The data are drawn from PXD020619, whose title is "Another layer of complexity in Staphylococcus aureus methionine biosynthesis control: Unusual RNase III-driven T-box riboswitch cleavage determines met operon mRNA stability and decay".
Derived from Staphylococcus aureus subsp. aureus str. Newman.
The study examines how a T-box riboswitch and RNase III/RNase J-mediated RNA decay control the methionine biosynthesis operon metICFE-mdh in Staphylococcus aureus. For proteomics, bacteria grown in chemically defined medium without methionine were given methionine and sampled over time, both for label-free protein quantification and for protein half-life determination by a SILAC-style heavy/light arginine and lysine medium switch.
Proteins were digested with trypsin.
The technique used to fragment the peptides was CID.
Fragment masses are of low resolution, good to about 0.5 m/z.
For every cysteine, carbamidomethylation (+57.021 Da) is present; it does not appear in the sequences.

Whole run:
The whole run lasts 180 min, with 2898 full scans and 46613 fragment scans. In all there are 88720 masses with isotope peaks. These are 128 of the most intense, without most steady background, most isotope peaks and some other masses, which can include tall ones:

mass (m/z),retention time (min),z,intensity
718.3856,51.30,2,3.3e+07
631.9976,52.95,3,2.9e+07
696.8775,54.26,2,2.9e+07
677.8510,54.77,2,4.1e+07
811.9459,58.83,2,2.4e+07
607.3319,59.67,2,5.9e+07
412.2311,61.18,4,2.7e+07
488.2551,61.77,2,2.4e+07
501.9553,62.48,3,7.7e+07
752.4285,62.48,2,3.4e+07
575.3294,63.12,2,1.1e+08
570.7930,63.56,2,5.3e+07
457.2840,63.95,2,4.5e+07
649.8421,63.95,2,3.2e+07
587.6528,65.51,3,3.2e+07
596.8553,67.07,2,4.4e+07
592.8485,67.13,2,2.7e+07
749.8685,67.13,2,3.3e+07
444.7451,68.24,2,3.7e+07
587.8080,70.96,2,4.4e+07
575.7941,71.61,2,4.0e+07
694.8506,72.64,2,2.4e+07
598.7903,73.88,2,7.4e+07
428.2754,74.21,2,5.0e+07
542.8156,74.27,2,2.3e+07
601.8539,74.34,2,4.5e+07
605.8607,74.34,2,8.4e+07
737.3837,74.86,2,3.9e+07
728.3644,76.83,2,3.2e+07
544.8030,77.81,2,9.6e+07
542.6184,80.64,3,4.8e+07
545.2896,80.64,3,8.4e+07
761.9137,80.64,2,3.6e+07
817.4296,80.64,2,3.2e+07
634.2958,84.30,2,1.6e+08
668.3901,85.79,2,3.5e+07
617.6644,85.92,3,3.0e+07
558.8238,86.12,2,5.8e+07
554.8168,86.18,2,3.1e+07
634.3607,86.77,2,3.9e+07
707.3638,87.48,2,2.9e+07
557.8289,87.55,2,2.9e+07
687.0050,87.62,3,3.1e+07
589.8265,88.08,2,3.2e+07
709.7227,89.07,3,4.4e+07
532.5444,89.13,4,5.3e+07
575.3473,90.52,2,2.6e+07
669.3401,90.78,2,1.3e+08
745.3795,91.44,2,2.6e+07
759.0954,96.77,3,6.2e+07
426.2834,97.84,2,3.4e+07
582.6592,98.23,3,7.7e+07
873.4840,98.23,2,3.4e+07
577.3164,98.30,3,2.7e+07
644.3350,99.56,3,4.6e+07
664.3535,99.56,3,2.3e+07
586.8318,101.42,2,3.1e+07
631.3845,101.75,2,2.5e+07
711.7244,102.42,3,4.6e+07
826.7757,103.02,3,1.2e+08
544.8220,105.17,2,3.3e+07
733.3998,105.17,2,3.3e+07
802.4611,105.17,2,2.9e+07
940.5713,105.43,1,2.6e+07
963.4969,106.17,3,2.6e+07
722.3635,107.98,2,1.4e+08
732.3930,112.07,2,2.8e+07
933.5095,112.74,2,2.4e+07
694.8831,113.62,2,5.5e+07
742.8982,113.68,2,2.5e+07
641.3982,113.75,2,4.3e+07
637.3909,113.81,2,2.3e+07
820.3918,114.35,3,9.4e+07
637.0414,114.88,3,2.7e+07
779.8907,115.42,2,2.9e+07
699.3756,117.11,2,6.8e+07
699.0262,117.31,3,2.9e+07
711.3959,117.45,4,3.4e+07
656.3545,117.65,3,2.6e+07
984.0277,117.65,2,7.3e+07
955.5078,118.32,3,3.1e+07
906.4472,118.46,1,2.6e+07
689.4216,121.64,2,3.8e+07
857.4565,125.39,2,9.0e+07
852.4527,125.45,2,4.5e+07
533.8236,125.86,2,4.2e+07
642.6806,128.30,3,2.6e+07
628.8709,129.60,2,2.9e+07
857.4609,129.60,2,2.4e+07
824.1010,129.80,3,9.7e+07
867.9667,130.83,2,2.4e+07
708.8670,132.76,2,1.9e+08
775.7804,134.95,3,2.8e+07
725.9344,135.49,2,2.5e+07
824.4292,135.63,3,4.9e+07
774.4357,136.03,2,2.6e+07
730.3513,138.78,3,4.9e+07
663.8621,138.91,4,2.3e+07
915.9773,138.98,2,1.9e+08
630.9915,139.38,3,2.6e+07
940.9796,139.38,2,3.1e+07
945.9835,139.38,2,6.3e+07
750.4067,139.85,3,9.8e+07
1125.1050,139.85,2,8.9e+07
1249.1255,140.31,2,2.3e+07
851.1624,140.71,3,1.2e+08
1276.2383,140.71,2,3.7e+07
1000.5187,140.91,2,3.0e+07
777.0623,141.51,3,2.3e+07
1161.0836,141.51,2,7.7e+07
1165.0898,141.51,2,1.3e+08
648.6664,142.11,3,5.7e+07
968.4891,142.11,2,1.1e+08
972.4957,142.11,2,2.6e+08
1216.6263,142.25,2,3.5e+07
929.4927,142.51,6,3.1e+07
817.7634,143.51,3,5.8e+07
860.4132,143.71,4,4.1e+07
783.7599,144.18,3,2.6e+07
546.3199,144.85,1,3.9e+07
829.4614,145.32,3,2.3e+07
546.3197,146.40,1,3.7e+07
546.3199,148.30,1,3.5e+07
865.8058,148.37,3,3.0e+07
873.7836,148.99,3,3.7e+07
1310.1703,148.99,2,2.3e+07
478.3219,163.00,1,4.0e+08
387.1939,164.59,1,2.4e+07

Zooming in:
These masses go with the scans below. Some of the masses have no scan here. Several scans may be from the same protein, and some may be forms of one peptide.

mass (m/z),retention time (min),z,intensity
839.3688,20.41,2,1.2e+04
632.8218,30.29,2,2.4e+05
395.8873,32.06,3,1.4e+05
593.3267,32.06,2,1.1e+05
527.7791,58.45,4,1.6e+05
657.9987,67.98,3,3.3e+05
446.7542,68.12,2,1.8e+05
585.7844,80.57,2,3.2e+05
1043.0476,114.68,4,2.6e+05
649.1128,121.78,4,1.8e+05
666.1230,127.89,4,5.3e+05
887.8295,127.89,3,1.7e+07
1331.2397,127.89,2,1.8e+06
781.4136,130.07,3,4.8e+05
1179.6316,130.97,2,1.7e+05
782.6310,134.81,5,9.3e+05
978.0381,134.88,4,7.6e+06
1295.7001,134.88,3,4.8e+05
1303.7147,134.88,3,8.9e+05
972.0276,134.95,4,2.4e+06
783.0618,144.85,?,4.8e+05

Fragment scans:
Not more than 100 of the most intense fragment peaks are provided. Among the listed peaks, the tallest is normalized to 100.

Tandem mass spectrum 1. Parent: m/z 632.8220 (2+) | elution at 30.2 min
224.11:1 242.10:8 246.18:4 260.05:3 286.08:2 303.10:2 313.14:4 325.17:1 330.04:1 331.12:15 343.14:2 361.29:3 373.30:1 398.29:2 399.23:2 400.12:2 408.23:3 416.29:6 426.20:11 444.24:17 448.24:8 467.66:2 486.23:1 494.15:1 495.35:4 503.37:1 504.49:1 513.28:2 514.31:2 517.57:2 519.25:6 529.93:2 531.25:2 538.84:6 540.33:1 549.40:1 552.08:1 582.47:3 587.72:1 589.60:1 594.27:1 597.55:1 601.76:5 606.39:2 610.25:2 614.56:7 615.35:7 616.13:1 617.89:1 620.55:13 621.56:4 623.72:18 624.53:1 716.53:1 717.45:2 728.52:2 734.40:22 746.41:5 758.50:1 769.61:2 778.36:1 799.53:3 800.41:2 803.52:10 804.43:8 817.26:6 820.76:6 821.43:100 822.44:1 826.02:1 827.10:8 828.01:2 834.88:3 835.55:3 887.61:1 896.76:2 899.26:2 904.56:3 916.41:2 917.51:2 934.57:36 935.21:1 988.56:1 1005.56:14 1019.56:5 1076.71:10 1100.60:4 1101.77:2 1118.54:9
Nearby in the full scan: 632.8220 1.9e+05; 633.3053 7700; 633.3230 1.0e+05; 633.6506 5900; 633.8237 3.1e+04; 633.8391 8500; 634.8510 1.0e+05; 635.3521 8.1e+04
Peak assignments: 242.10 = b3-H2O; 246.18 = y2; 260.05 = b3; 313.14 = b4-H2O; 331.12 = b4; 343.14 = y3-H2O; 361.29 = y3; 416.29 = a5; 426.20 = b5-H2O; 444.24 = b5; 448.24 = y4; 519.25 = y5; 538.84 = y11 2+; 582.47 = y12 2+; 623.72 = prec-H2O 2+; 717.45 = y7-NH3; 734.40 = y7; 746.41 = b8; 799.53 = b9-H2O; 821.43 = y8; 822.44 = y8 iso1; 904.56 = b10; 917.51 = y9-NH3; 934.57 = y9; 1005.56 = y10; 1019.56 = b11; 1076.71 = y11; 1100.60 = b12-H2O; 1101.77 = b12-H2O iso1; 1118.54 = b12
Candidates, best first:
1. TSAAISNTASDVK	almost certain, 99%

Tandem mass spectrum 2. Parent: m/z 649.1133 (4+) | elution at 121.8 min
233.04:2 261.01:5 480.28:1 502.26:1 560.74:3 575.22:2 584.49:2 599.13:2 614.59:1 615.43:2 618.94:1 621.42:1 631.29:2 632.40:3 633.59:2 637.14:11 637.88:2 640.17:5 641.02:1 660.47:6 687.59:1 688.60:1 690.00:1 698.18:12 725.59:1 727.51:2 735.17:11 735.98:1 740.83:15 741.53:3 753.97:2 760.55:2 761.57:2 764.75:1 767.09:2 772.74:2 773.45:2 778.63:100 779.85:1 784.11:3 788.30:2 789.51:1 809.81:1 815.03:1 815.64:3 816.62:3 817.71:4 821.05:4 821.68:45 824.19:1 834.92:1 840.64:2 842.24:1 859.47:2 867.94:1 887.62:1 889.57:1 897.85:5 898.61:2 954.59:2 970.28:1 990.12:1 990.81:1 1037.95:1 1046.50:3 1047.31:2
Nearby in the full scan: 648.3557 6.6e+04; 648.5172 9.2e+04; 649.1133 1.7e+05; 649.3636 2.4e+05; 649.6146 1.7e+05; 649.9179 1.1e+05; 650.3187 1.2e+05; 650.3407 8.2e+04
Peak assignments: 233.04 = a2; 261.01 = b2; 560.74 = y15 3+; 575.22 = y5; 637.14 = y17 3+; 660.47 = y18 3+; 698.18 = y19 3+; 735.17 = y20-NH3 3+ or y20-H2O 3+; 740.83 = y20 3+; 778.63 = y21 3+; 784.11 = y14 2+; 821.68 = y22 3+; 840.64 = y15 2+; 897.85 = y16 2+; 954.59 = y17 2+; 1046.50 = y19 2+
Candidates, best first:
1. MELQLAIDLLNK[Label:13C(6)15N(2)]EDAAELANK[Label:13C(6)15N(2)]VK[Label:13C(6)15N(2)]	almost certain, 99%

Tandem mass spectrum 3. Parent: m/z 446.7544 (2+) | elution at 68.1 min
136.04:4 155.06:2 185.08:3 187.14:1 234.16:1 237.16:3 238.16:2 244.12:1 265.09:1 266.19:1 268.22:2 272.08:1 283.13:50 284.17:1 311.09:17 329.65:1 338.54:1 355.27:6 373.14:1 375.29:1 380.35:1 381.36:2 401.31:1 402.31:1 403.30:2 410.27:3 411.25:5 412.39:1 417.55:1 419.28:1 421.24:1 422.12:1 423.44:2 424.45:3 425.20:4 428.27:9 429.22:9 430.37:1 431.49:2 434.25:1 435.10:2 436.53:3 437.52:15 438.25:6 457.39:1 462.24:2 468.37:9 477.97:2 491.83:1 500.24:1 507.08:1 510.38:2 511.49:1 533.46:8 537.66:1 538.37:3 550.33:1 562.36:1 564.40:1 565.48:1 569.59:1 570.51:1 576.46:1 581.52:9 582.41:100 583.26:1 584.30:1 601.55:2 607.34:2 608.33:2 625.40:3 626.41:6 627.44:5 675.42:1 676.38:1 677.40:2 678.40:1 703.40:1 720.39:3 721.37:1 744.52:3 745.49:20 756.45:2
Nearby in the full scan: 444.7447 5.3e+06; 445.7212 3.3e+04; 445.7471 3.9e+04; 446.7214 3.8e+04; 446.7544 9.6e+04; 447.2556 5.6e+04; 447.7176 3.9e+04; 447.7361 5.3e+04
Peak assignments: 136.04 = Imm-Y; 283.13 = a2; 311.09 = b2; 355.27 = y3; 425.20 = b3; 437.52 = prec-H2O 2+; 468.37 = y4; 510.38 = a4; 538.37 = b4; 582.41 = y5; 583.26 = y5 iso1; 607.34 = b5-H2O; 625.40 = b5; 720.39 = b6-H2O; 745.49 = y6
Candidates, best first:
1. FYNLSIK[Label:13C(6)15N(2)]	almost certain, 99%

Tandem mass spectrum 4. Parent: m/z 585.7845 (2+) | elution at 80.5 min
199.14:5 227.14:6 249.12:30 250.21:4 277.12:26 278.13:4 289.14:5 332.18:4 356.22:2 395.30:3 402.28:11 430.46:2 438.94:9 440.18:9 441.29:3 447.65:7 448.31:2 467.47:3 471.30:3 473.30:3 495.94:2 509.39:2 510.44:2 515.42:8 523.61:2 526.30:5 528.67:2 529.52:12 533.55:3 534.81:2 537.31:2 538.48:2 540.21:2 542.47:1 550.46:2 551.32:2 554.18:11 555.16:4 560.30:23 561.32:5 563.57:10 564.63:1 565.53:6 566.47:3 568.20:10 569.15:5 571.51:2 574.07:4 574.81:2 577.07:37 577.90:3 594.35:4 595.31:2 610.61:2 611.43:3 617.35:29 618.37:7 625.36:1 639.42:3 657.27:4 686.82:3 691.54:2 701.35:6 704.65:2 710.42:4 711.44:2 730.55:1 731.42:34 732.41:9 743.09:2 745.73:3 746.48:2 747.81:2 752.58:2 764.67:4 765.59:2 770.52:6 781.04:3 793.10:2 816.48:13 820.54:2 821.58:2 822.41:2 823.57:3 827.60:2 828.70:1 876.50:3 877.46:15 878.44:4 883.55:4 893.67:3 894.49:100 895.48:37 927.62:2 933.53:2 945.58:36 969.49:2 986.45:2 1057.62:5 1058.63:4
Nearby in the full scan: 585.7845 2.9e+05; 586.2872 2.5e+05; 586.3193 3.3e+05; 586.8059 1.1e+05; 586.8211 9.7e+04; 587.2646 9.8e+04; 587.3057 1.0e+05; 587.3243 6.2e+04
Peak assignments: 249.12 = a2; 277.12 = b2; 332.18 = y2; 440.18 = b3; 441.29 = b3 iso1; 526.30 = a4; 529.52 = y8 2+; 554.18 = b4; 555.16 = b4 iso1; 560.30 = y4; 561.32 = y4 iso1; 577.07 = prec-H2O 2+; 594.35 = b5-NH3; 595.31 = b5-NH3 iso1; 611.43 = b5; 617.35 = y5; 618.37 = y5 iso1; 731.42 = y6; 732.41 = y6 iso1; 877.46 = y7-NH3; 878.44 = y7-NH3 iso1; 894.49 = y7; 895.48 = y7 iso1; 986.45 = b8
Candidates, best first:
1. LYYNGPMFR[Label:13C(6)15N(4)]	almost certain, 99%

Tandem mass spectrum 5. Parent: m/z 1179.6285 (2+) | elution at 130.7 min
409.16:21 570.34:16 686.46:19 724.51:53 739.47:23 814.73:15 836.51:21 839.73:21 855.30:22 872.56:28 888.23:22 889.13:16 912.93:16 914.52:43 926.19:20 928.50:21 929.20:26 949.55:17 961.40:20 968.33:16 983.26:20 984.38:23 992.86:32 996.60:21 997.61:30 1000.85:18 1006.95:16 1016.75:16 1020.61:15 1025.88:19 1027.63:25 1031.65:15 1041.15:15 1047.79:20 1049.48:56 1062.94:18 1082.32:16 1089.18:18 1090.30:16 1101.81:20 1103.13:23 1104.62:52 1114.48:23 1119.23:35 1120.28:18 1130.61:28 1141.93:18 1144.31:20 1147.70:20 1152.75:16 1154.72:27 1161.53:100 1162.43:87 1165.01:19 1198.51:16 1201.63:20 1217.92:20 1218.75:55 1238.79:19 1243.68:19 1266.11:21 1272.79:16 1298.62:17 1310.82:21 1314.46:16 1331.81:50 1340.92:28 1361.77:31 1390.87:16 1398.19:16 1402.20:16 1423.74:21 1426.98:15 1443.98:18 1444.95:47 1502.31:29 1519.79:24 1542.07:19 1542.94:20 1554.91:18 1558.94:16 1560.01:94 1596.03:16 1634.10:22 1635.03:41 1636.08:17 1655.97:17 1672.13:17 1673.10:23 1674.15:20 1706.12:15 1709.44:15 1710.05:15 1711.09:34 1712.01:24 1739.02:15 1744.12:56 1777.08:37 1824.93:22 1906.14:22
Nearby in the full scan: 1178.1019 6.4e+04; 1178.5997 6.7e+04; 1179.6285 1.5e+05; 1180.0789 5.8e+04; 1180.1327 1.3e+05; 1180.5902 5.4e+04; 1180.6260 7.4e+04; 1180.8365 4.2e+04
Peak assignments: 686.46 = b6; 724.51 = y7; 872.56 = y16 2+; 914.52 = b8; 929.20 = y17 2+; 1027.63 = b9; 1104.62 = y10; 1218.75 = y11; 1331.81 = y12; 1390.87 = b12; 1444.95 = y13; 1519.79 = b13; 1542.94 = y14-NH3; 1560.01 = y14; 1635.03 = b14; 1636.08 = b14 iso1; 1655.97 = y15-NH3; 1673.10 = y15; 1674.15 = y15 iso1; 1706.12 = b15; 1744.12 = y16; 1777.08 = b16; 1906.14 = b17
Candidates, best first:
1. MELQLAIDLLNK[Label:13C(6)15N(2)]EDAAELANK[Label:13C(6)15N(2)]	almost certain, 99%

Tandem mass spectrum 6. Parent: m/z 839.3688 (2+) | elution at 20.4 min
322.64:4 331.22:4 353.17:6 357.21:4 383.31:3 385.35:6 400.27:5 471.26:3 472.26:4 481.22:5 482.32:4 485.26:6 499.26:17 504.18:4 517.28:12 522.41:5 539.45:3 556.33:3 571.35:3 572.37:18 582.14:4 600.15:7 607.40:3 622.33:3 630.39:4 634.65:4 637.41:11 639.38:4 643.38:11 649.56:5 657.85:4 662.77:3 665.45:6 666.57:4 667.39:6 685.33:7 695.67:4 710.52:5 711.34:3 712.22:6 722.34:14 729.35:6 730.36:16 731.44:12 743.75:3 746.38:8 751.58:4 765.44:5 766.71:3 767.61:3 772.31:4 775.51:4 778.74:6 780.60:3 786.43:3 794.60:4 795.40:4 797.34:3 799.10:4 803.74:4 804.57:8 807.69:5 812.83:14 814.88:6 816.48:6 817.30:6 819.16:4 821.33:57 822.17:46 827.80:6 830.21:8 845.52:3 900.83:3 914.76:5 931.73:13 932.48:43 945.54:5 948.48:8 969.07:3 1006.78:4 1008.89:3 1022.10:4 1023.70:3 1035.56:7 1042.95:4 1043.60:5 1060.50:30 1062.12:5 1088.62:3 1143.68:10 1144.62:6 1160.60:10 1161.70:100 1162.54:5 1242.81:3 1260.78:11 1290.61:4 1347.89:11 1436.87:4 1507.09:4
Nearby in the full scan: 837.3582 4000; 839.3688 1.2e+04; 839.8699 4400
Peak assignments: 331.22 = b3; 400.27 = b4-H2O; 485.26 = y4; 499.26 = b5-H2O; 517.28 = b5; 572.37 = y5; 643.38 = y6; 722.34 = y14-H2O 2+; 729.35 = b7-NH3; 730.36 = y7; 746.38 = b7; 816.48 = b8-NH3; 830.21 = prec-H2O 2+; 845.52 = y8; 932.48 = y9; 948.48 = b9; 1035.56 = b10; 1043.60 = y10-NH3; 1060.50 = y10; 1088.62 = b11-H2O; 1161.70 = y11; 1162.54 = y11 iso1; 1260.78 = y12; 1290.61 = b13-NH3
Candidates, best first:
1. SENSVTQSDSASNESK[Label:13C(6)15N(2)]	almost certain, 99%

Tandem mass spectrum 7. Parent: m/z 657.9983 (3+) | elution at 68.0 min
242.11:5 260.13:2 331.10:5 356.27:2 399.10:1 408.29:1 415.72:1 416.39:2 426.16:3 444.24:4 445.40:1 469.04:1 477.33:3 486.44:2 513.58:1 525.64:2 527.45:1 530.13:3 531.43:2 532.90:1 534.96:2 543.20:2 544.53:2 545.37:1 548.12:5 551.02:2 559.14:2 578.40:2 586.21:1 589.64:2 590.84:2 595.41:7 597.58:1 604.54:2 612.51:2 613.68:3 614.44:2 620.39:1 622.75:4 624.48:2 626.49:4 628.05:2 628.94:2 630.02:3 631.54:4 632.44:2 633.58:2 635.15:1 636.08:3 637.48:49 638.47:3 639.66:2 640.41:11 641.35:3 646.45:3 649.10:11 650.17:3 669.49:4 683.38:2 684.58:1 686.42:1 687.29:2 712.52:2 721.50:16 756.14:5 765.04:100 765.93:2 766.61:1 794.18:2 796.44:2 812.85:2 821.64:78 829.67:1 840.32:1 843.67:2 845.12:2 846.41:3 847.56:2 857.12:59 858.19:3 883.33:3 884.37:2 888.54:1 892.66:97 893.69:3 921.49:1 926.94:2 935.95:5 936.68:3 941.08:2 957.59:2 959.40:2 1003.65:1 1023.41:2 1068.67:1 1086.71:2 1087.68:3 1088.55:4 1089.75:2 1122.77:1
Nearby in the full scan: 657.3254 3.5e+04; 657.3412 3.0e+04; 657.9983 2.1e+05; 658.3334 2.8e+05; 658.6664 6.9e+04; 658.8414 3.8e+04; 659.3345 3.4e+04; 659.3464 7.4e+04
Relative to scan 1, the neutral mass is about 707.34 Da heavier. The peaks in common include that scan's b4 and b5. Moved by the same mass, divided by the ion's charge: scan 1's y11 2+ to 892.66 (y17 2+ here), y12 2+ to 935.95 (y18 2+ here).
Peak assignments: 242.11 = b3-H2O; 331.10 = b4; 444.24 = b5; 445.40 = b5 iso1; 477.33 = y8 2+; 534.96 = y9 2+; 721.50 = y13 2+; 765.04 = y14 2+; 821.64 = y15 2+; 857.12 = y16 2+; 892.66 = y17 2+; 935.95 = y18 2+
Candidates, best first:
1. TSAAISNTASDVK[Label:13C(6)15N(2)]EYVGDK[Label:13C(6)15N(2)]	almost certain, 99%

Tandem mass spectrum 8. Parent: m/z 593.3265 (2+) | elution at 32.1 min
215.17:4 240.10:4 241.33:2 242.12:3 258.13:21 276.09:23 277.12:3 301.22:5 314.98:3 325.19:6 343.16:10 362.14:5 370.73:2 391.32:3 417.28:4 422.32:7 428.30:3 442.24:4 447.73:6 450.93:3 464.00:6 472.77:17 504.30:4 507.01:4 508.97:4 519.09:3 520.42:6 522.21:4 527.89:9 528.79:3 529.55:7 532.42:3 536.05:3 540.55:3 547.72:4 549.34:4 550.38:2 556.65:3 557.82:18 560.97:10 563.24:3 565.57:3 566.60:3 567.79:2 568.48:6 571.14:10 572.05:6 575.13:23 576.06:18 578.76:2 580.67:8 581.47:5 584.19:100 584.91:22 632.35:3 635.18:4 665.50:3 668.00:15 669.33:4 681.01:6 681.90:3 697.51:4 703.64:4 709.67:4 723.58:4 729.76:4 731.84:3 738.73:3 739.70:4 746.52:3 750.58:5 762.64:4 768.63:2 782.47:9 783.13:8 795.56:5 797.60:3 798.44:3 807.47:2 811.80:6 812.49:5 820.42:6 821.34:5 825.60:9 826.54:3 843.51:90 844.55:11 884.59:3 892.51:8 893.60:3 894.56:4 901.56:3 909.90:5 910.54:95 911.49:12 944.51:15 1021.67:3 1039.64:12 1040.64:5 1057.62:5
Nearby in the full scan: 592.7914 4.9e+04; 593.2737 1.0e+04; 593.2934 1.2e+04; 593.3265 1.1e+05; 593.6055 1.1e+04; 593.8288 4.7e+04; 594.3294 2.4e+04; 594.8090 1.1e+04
Peak assignments: 242.12 = b3; 258.13 = y2-H2O; 276.09 = y2; 325.19 = b4-H2O; 343.16 = b4; 391.32 = y3; 472.77 = y8 2+; 504.30 = y4; 557.82 = y10 2+; 584.19 = prec-H2O 2+; 632.35 = y5; 746.52 = y6; 795.56 = b8; 843.51 = y7; 844.55 = y7 iso1; 892.51 = b9-H2O; 893.60 = b9-H2O iso1; 910.54 = b9; 911.49 = b9 iso1; 944.51 = y8; 1039.64 = b10 or y9-H2O; 1057.62 = y9
Candidates, best first:
1. AGLTPNKLDEK	almost certain, 99%

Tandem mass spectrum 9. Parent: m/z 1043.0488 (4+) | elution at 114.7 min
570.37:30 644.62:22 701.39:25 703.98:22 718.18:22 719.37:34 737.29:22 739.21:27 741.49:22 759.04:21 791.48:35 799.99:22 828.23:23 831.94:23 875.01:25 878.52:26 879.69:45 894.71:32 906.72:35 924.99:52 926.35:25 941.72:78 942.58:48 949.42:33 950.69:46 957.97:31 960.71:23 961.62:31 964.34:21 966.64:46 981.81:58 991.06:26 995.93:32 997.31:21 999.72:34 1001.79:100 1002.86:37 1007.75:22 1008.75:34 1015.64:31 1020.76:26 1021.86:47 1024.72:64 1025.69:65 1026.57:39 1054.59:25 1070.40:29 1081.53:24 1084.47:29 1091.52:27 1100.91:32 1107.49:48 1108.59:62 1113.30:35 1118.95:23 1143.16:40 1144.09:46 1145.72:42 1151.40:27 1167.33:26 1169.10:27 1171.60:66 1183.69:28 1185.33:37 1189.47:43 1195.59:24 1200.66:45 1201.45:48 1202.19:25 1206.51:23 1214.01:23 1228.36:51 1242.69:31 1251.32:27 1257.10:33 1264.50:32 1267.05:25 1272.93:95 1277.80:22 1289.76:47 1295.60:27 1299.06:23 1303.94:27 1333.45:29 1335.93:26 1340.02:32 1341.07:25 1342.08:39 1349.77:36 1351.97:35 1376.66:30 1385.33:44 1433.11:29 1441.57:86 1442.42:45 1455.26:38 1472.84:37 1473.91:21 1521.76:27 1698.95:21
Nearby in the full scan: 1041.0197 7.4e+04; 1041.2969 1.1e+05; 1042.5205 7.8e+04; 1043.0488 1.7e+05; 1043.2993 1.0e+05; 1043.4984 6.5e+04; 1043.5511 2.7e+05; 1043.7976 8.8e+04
Peak assignments: 570.37 = y5; 701.39 = b6-H2O or b13 2+; 719.37 = b6; 941.72 = y8; 942.58 = y8 iso1; 961.62 = b19-H2O 2+ or y27 3+; 1054.59 = y9; 1084.47 = b21 2+; 1118.95 = y32 3+; 1144.09 = y21 2+; 1189.47 = b11; 1200.66 = b23 2+; 1251.32 = y23 2+; 1441.57 = y27 2+; 1472.84 = b14; 1473.91 = b14 iso1
Candidates, best first:
1. QTIYVNPSGDNVIAPVLTGNLK[Label:13C(6)15N(2)]PNTDSNALIDQQNTSIK[Label:13C(6)15N(2)]	highly likely, 90%

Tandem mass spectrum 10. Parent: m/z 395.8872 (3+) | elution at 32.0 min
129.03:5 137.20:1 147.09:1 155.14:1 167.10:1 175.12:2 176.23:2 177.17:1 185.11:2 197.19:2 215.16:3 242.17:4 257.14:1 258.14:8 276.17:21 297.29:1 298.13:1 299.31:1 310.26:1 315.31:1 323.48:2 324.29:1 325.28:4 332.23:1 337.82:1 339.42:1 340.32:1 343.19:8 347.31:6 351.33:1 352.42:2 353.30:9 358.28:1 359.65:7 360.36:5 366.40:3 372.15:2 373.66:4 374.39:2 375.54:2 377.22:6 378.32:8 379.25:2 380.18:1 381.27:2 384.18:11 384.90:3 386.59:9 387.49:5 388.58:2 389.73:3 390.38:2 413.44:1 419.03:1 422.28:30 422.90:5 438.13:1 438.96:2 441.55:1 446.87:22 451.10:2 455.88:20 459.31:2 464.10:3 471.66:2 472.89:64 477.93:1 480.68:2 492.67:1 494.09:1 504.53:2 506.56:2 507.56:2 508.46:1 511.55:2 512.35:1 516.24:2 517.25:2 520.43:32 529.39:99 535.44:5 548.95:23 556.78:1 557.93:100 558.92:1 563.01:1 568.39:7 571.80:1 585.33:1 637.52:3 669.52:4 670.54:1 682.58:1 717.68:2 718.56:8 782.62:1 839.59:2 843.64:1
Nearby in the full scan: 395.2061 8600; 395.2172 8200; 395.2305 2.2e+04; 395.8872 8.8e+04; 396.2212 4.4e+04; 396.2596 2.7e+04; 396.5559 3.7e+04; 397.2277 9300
The same neutral mass as scan 8, in a different charge state and at about the same time. Recurring here: that scan's b3, b4, y2, y8 2+ and y10 2+.
Peak assignments: 129.03 = b2; 242.17 = b3; 258.14 = y2-H2O; 276.17 = y2; 325.28 = b4-H2O; 343.19 = b4; 353.30 = y9 3+; 373.66 = y6 2+; 422.28 = y7 2+ or b5-H2O; 446.87 = b9-H2O 2+; 455.88 = b9 2+; 472.89 = y8 2+; 520.43 = b10 2+; 529.39 = y9 2+; 548.95 = y10-H2O 2+; 557.93 = y10 2+
Candidates, best first:
1. AGLTPNKLDEK	almost certain, 99%

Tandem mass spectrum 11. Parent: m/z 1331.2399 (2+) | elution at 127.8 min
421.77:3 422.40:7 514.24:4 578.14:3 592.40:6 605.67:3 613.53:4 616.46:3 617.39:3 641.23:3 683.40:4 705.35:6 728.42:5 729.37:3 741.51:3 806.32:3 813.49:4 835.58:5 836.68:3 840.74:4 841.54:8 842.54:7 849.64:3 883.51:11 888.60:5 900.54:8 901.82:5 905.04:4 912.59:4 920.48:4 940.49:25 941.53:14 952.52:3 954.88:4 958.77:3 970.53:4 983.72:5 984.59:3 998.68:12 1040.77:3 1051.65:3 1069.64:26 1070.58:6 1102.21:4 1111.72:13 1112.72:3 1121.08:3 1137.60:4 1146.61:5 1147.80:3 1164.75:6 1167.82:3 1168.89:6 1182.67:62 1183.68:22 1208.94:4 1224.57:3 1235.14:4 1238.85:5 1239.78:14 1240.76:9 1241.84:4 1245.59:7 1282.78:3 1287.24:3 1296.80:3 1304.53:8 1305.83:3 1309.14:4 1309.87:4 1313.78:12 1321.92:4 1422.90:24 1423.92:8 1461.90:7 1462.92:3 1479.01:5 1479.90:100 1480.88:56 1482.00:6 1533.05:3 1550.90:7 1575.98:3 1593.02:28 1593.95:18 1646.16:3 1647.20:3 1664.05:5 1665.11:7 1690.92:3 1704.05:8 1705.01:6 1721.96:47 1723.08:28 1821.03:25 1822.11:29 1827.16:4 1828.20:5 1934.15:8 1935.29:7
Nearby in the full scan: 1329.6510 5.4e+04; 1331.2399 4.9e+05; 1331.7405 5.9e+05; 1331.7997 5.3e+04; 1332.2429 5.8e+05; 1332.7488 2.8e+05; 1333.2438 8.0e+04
Peak assignments: 422.40 = y4; 592.40 = y6; 613.53 = b5; 728.42 = b6; 813.49 = a7; 835.58 = y8; 836.68 = y8 iso1; 841.54 = b7; 912.59 = a8; 940.49 = b8; 941.53 = b8 iso1; 998.68 = y9; 1051.65 = b9-H2O; 1069.64 = b9; 1070.58 = b9 iso1; 1111.72 = y10; 1112.72 = y10 iso1; 1164.75 = b10-H2O; 1182.67 = b10; 1183.68 = b10 iso1; 1239.78 = b11; 1240.76 = b11 iso1; 1321.92 = y12; 1422.90 = y13; 1423.92 = y13 iso1; 1461.90 = y14-H2O; 1479.90 = y14; 1480.88 = y14 iso1; 1550.90 = b14; 1575.98 = y15-NH3; 1593.02 = y15; 1593.95 = y15 iso1; 1664.05 = b15; 1704.05 = y16-H2O; 1721.96 = y16; 1723.08 = y16 iso1; 1821.03 = y17; 1822.11 = y17 iso1; 1827.16 = b16; 1828.20 = b16 iso1; 1934.15 = y18; 1935.29 = y18 iso1
Candidates, best first:
1. VK[Label:13C(6)15N(2)]DYVDIVEIGTPIIYNEGLPAVK[Label:13C(6)15N(2)]	almost certain, 99%

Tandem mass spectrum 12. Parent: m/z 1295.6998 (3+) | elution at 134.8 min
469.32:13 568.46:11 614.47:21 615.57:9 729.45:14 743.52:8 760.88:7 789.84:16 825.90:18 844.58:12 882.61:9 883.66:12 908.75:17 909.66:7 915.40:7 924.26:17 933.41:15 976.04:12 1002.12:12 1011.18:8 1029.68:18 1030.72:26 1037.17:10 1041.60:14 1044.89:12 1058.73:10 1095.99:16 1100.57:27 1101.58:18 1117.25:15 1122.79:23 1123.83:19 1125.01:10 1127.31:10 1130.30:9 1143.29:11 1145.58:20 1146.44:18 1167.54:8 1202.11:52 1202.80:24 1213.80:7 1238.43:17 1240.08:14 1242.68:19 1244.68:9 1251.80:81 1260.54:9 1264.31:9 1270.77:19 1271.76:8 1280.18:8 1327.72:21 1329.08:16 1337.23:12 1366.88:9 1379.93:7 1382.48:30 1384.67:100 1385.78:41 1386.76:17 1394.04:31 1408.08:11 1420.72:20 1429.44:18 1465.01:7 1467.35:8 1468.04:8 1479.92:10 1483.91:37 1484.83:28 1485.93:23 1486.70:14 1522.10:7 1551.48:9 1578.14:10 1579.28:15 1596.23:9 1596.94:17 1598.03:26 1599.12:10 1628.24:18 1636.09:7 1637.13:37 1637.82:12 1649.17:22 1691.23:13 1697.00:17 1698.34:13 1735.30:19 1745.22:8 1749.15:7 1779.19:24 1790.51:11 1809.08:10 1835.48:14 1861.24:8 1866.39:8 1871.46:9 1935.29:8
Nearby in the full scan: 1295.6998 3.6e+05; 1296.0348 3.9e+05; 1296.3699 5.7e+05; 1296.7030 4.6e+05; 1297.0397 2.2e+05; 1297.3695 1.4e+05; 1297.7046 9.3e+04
Peak assignments: 568.46 = b7; 614.47 = y6; 615.57 = y6 iso1; 729.45 = y7; 789.84 = b16 2+; 844.58 = y8; 908.75 = b10; 909.66 = b10 iso1; 915.40 = y9; 933.41 = b19 2+; 1011.18 = y21 2+; 1029.68 = y10; 1095.99 = b22 2+; 1100.57 = y11; 1101.58 = y11 iso1; 1122.79 = b12; 1123.83 = b12 iso1; 1202.11 = b24 2+; 1213.80 = y12; 1270.77 = y13; 1271.76 = y13 iso1; 1280.18 = b26 2+; 1327.72 = y14; 1337.23 = b28 2+; 1382.48 = y28 2+; 1384.67 = y15; 1385.78 = y15 iso1; 1483.91 = y16; 1484.83 = y16 iso1; 1578.14 = b16; 1579.28 = b33 2+; 1596.94 = y17; 1649.17 = b17; 1809.08 = y19; 1861.24 = b39-H2O 2+
Candidates, best first:
1. VAVAGGIKPDTIKDIVAESPDLVIVGGGIANADDPVEAAK	almost certain, 99%

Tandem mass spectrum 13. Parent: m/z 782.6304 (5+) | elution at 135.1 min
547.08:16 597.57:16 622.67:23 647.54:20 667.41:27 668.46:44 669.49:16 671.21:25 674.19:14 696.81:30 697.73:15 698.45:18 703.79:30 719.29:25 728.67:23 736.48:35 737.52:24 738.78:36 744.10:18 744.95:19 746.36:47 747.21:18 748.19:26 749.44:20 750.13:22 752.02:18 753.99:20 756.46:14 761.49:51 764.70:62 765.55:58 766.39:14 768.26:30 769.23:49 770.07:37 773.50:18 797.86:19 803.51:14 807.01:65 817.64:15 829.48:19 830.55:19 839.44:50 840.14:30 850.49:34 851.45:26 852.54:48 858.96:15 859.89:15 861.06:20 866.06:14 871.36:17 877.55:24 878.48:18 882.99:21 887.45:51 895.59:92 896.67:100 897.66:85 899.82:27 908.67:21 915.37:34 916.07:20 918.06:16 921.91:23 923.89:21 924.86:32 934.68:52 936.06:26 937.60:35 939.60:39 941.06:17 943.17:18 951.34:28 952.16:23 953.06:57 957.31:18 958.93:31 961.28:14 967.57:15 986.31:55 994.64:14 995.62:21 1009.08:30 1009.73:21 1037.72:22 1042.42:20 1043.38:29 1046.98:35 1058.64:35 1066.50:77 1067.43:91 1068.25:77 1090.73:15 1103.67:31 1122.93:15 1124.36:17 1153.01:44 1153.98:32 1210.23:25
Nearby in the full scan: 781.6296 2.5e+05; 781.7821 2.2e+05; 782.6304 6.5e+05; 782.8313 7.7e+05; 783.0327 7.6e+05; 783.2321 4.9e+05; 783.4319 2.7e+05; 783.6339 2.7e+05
Peak assignments: 748.19 = b15 2+; 852.54 = y8; 1046.98 = b21 2+; 1058.64 = y22 2+; 1103.67 = b22 2+
Candidates, best first:
1. VAVAGGIK[Label:13C(6)15N(2)]PDTIK[Label:13C(6)15N(2)]DIVAESPDLVIVGGGIANADDPVEAAK[Label:13C(6)15N(2)]	almost certain, 99%

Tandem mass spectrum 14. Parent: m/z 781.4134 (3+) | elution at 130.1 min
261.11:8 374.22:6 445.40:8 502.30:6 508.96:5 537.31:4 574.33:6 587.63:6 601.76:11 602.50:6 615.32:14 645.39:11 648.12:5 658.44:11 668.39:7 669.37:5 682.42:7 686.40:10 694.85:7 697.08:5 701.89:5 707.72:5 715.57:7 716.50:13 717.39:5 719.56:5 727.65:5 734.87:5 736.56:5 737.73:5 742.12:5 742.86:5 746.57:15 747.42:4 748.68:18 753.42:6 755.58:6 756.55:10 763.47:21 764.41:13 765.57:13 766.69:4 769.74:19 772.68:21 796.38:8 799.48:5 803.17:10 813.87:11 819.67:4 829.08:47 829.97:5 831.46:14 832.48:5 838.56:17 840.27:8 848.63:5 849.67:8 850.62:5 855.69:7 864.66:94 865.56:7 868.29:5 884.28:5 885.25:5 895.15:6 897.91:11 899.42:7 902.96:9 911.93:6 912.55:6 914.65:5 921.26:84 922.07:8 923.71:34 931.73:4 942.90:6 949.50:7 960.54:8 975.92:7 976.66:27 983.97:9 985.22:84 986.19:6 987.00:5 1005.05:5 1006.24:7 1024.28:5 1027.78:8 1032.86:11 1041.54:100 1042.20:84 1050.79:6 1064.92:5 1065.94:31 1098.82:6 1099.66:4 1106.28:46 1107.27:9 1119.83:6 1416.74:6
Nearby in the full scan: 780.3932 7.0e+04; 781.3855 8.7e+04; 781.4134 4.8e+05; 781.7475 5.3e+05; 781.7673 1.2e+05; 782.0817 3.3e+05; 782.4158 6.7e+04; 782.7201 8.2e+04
Against scan 5, the neutral mass is about 16.02 Da lighter. The peaks in common include scan 5's b6, b8 and b9. Moved by the same mass, divided by the ion's charge: that scan's y16 2+ to 864.66, y17 2+ to 921.26.
Peak assignments: 374.22 = b3; 445.40 = y4; 502.30 = b4; 574.33 = y5; 601.76 = y11 2+; 615.32 = b5; 645.39 = y6; 658.44 = y12 2+ or a6; 668.39 = b6-H2O; 686.40 = b6; 716.50 = y7; 717.39 = y7 iso1; 756.55 = b13 2+; 763.47 = y14-H2O 2+; 772.68 = y14 2+; 799.48 = b7; 813.87 = b14 2+; 829.08 = y15 2+; 831.46 = y8; 832.48 = y8 iso1; 849.67 = b15 2+; 864.66 = y16 2+; 914.65 = b8; 921.26 = y17 2+; 949.50 = b17 2+; 960.54 = y9; 985.22 = y18 2+; 1006.24 = b18 2+; 1027.78 = b9; 1032.86 = b19-H2O 2+ or y19-H2O 2+; 1041.54 = b19 2+ or y19 2+; 1098.82 = b20 2+; 1106.28 = y20 2+
Candidates, best first:
1. MELQLAIDLLNKEDAAELANK	almost certain, 99%

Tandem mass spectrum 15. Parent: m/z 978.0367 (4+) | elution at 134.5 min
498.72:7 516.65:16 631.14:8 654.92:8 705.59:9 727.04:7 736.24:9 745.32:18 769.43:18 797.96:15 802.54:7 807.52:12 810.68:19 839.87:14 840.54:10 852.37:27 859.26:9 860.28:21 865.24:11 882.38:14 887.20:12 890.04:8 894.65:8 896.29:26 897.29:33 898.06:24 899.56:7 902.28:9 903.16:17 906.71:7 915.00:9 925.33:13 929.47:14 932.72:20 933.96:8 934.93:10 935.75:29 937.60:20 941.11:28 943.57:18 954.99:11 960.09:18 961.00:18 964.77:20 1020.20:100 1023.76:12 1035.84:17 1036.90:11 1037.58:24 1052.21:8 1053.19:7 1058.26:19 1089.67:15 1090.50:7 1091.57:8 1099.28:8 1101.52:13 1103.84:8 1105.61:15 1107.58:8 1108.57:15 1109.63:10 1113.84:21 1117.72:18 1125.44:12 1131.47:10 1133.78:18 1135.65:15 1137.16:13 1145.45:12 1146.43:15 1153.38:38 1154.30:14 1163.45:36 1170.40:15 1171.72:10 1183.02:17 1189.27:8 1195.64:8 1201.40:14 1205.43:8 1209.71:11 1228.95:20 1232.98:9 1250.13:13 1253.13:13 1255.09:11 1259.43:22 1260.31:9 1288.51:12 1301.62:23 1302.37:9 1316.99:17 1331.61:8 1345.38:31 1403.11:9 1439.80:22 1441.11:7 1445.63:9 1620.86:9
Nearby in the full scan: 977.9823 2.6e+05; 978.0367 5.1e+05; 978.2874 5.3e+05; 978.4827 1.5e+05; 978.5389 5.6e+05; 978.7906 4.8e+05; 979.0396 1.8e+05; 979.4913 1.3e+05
Peak assignments: 852.37 = y8; 897.29 = b28 3+ or b18 2+; 899.56 = b10-NH3; 941.11 = b19 2+; 1020.20 = b32 3+; 1037.58 = y10; 1091.57 = y11-NH3; 1103.84 = b22 2+; 1108.57 = y11; 1109.63 = y11 iso1; 1153.38 = b23 2+; 1209.71 = b24 2+; 1259.43 = b25 2+
Candidates, best first:
1. VAVAGGIK[Label:13C(6)15N(2)]PDTIK[Label:13C(6)15N(2)]DIVAESPDLVIVGGGIANADDPVEAAK[Label:13C(6)15N(2)]	highly likely, 85%

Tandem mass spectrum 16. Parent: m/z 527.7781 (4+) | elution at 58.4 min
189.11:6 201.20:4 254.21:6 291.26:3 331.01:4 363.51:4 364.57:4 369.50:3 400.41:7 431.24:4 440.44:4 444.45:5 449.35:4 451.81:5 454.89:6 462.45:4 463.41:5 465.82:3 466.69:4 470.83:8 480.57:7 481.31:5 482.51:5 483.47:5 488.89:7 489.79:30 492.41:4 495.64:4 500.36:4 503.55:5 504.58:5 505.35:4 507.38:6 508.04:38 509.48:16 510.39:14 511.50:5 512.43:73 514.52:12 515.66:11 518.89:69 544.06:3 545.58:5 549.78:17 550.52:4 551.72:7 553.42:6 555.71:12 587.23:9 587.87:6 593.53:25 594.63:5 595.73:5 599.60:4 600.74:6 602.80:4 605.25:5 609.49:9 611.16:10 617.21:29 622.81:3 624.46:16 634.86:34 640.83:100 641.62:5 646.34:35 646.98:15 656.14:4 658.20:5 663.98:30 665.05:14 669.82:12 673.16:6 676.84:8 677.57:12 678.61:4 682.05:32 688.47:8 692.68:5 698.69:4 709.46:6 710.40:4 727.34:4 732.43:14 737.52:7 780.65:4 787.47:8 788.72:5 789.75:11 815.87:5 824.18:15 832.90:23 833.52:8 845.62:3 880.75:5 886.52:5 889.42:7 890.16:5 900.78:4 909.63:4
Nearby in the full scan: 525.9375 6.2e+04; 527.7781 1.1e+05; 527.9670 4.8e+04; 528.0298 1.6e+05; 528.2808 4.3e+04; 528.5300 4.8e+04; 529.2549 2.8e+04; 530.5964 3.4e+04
Peak assignments: 189.11 = b2; 291.26 = y2; 463.41 = y4; 555.71 = y15 3+; 593.53 = y16 3+; 617.21 = y17 3+ or a7; 640.83 = y18 3+; 646.34 = y11 2+; 669.82 = y19 3+; 682.05 = y12 2+; 732.43 = y13 2+; 789.75 = y14 2+; 832.90 = y15 2+
Candidates, best first:
1. TSAAISNTASDVK[Label:13C(6)15N(2)]EYVGDK[Label:13C(6)15N(2)]K[Label:13C(6)15N(2)]	almost certain, 99%

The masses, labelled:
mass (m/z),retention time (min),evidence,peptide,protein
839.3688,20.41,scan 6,SENSVTQSDSASNESK[Label:13C(6)15N(2)],clfA
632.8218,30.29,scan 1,TSAAISNTASDVK,Uncharacterized protein (A0A0H3K7G8)
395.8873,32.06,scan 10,AGLTPNKLDEK,Uncharacterized protein (A0A0H3K7G8)
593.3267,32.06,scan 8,AGLTPNKLDEK,Uncharacterized protein (A0A0H3K7G8)
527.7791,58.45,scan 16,TSAAISNTASDVK[Label:13C(6)15N(2)]EYVGDK[Label:13C(6)15N(2)]K[Label:13C(6)15N(2)],Uncharacterized protein (A0A0H3K7G8)
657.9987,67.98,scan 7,TSAAISNTASDVK[Label:13C(6)15N(2)]EYVGDK[Label:13C(6)15N(2)],Uncharacterized protein (A0A0H3K7G8)
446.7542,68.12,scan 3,FYNLSIK[Label:13C(6)15N(2)],clfA
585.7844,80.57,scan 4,LYYNGPMFR[Label:13C(6)15N(4)],hisS
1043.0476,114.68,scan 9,QTIYVNPSGDNVIAPVLTGNLK[Label:13C(6)15N(2)]PNTDSNALIDQQNTSIK[Label:13C(6)15N(2)],clfA
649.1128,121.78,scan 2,MELQLAIDLLNK[Label:13C(6)15N(2)]EDAAELANK[Label:13C(6)15N(2)]VK[Label:13C(6)15N(2)],SAV0570
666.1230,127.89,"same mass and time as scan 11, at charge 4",VK[Label:13C(6)15N(2)]DYVDIVEIGTPIIYNEGLPAVK[Label:13C(6)15N(2)],SAV0570
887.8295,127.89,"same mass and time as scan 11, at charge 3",VK[Label:13C(6)15N(2)]DYVDIVEIGTPIIYNEGLPAVK[Label:13C(6)15N(2)],SAV0570
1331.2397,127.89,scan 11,VK[Label:13C(6)15N(2)]DYVDIVEIGTPIIYNEGLPAVK[Label:13C(6)15N(2)],SAV0570
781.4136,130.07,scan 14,MELQLAIDLLNKEDAAELANK,SAV0570
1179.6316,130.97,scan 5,MELQLAIDLLNK[Label:13C(6)15N(2)]EDAAELANK[Label:13C(6)15N(2)],SAV0570
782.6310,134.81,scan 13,VAVAGGIK[Label:13C(6)15N(2)]PDTIK[Label:13C(6)15N(2)]DIVAESPDLVIVGGGIANADDPVEAAK[Label:13C(6)15N(2)],SAV0570
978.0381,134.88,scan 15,VAVAGGIK[Label:13C(6)15N(2)]PDTIK[Label:13C(6)15N(2)]DIVAESPDLVIVGGGIANADDPVEAAK[Label:13C(6)15N(2)],SAV0570
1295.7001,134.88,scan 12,VAVAGGIKPDTIKDIVAESPDLVIVGGGIANADDPVEAAK,SAV0570
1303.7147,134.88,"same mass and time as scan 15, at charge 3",VAVAGGIK[Label:13C(6)15N(2)]PDTIK[Label:13C(6)15N(2)]DIVAESPDLVIVGGGIANADDPVEAAK[Label:13C(6)15N(2)],SAV0570
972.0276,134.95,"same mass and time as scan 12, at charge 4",VAVAGGIKPDTIKDIVAESPDLVIVGGGIANADDPVEAAK,SAV0570
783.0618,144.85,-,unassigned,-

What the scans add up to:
- Scans 1, 7, 8, 10 and 16: 4 peptides of Uncharacterized protein (NWMN_0651, A0A0H3K7G8). These scans cover residues 48-67 and 146-156 of its 227 residues.
- Scans 2, 5, 11, 12, 13, 14 and 15: 4 peptides of 3-hexulose-6-phosphate synthase (SAV0570, Q99W39). These scans cover residues 1-45 and 162-201 of its 210 residues.
- Scans 3, 6 and 9: 3 peptides of Clumping factor A (clfA, Q53653). These scans cover residues 40-55, 375-381 and 396-434 of its 933 residues.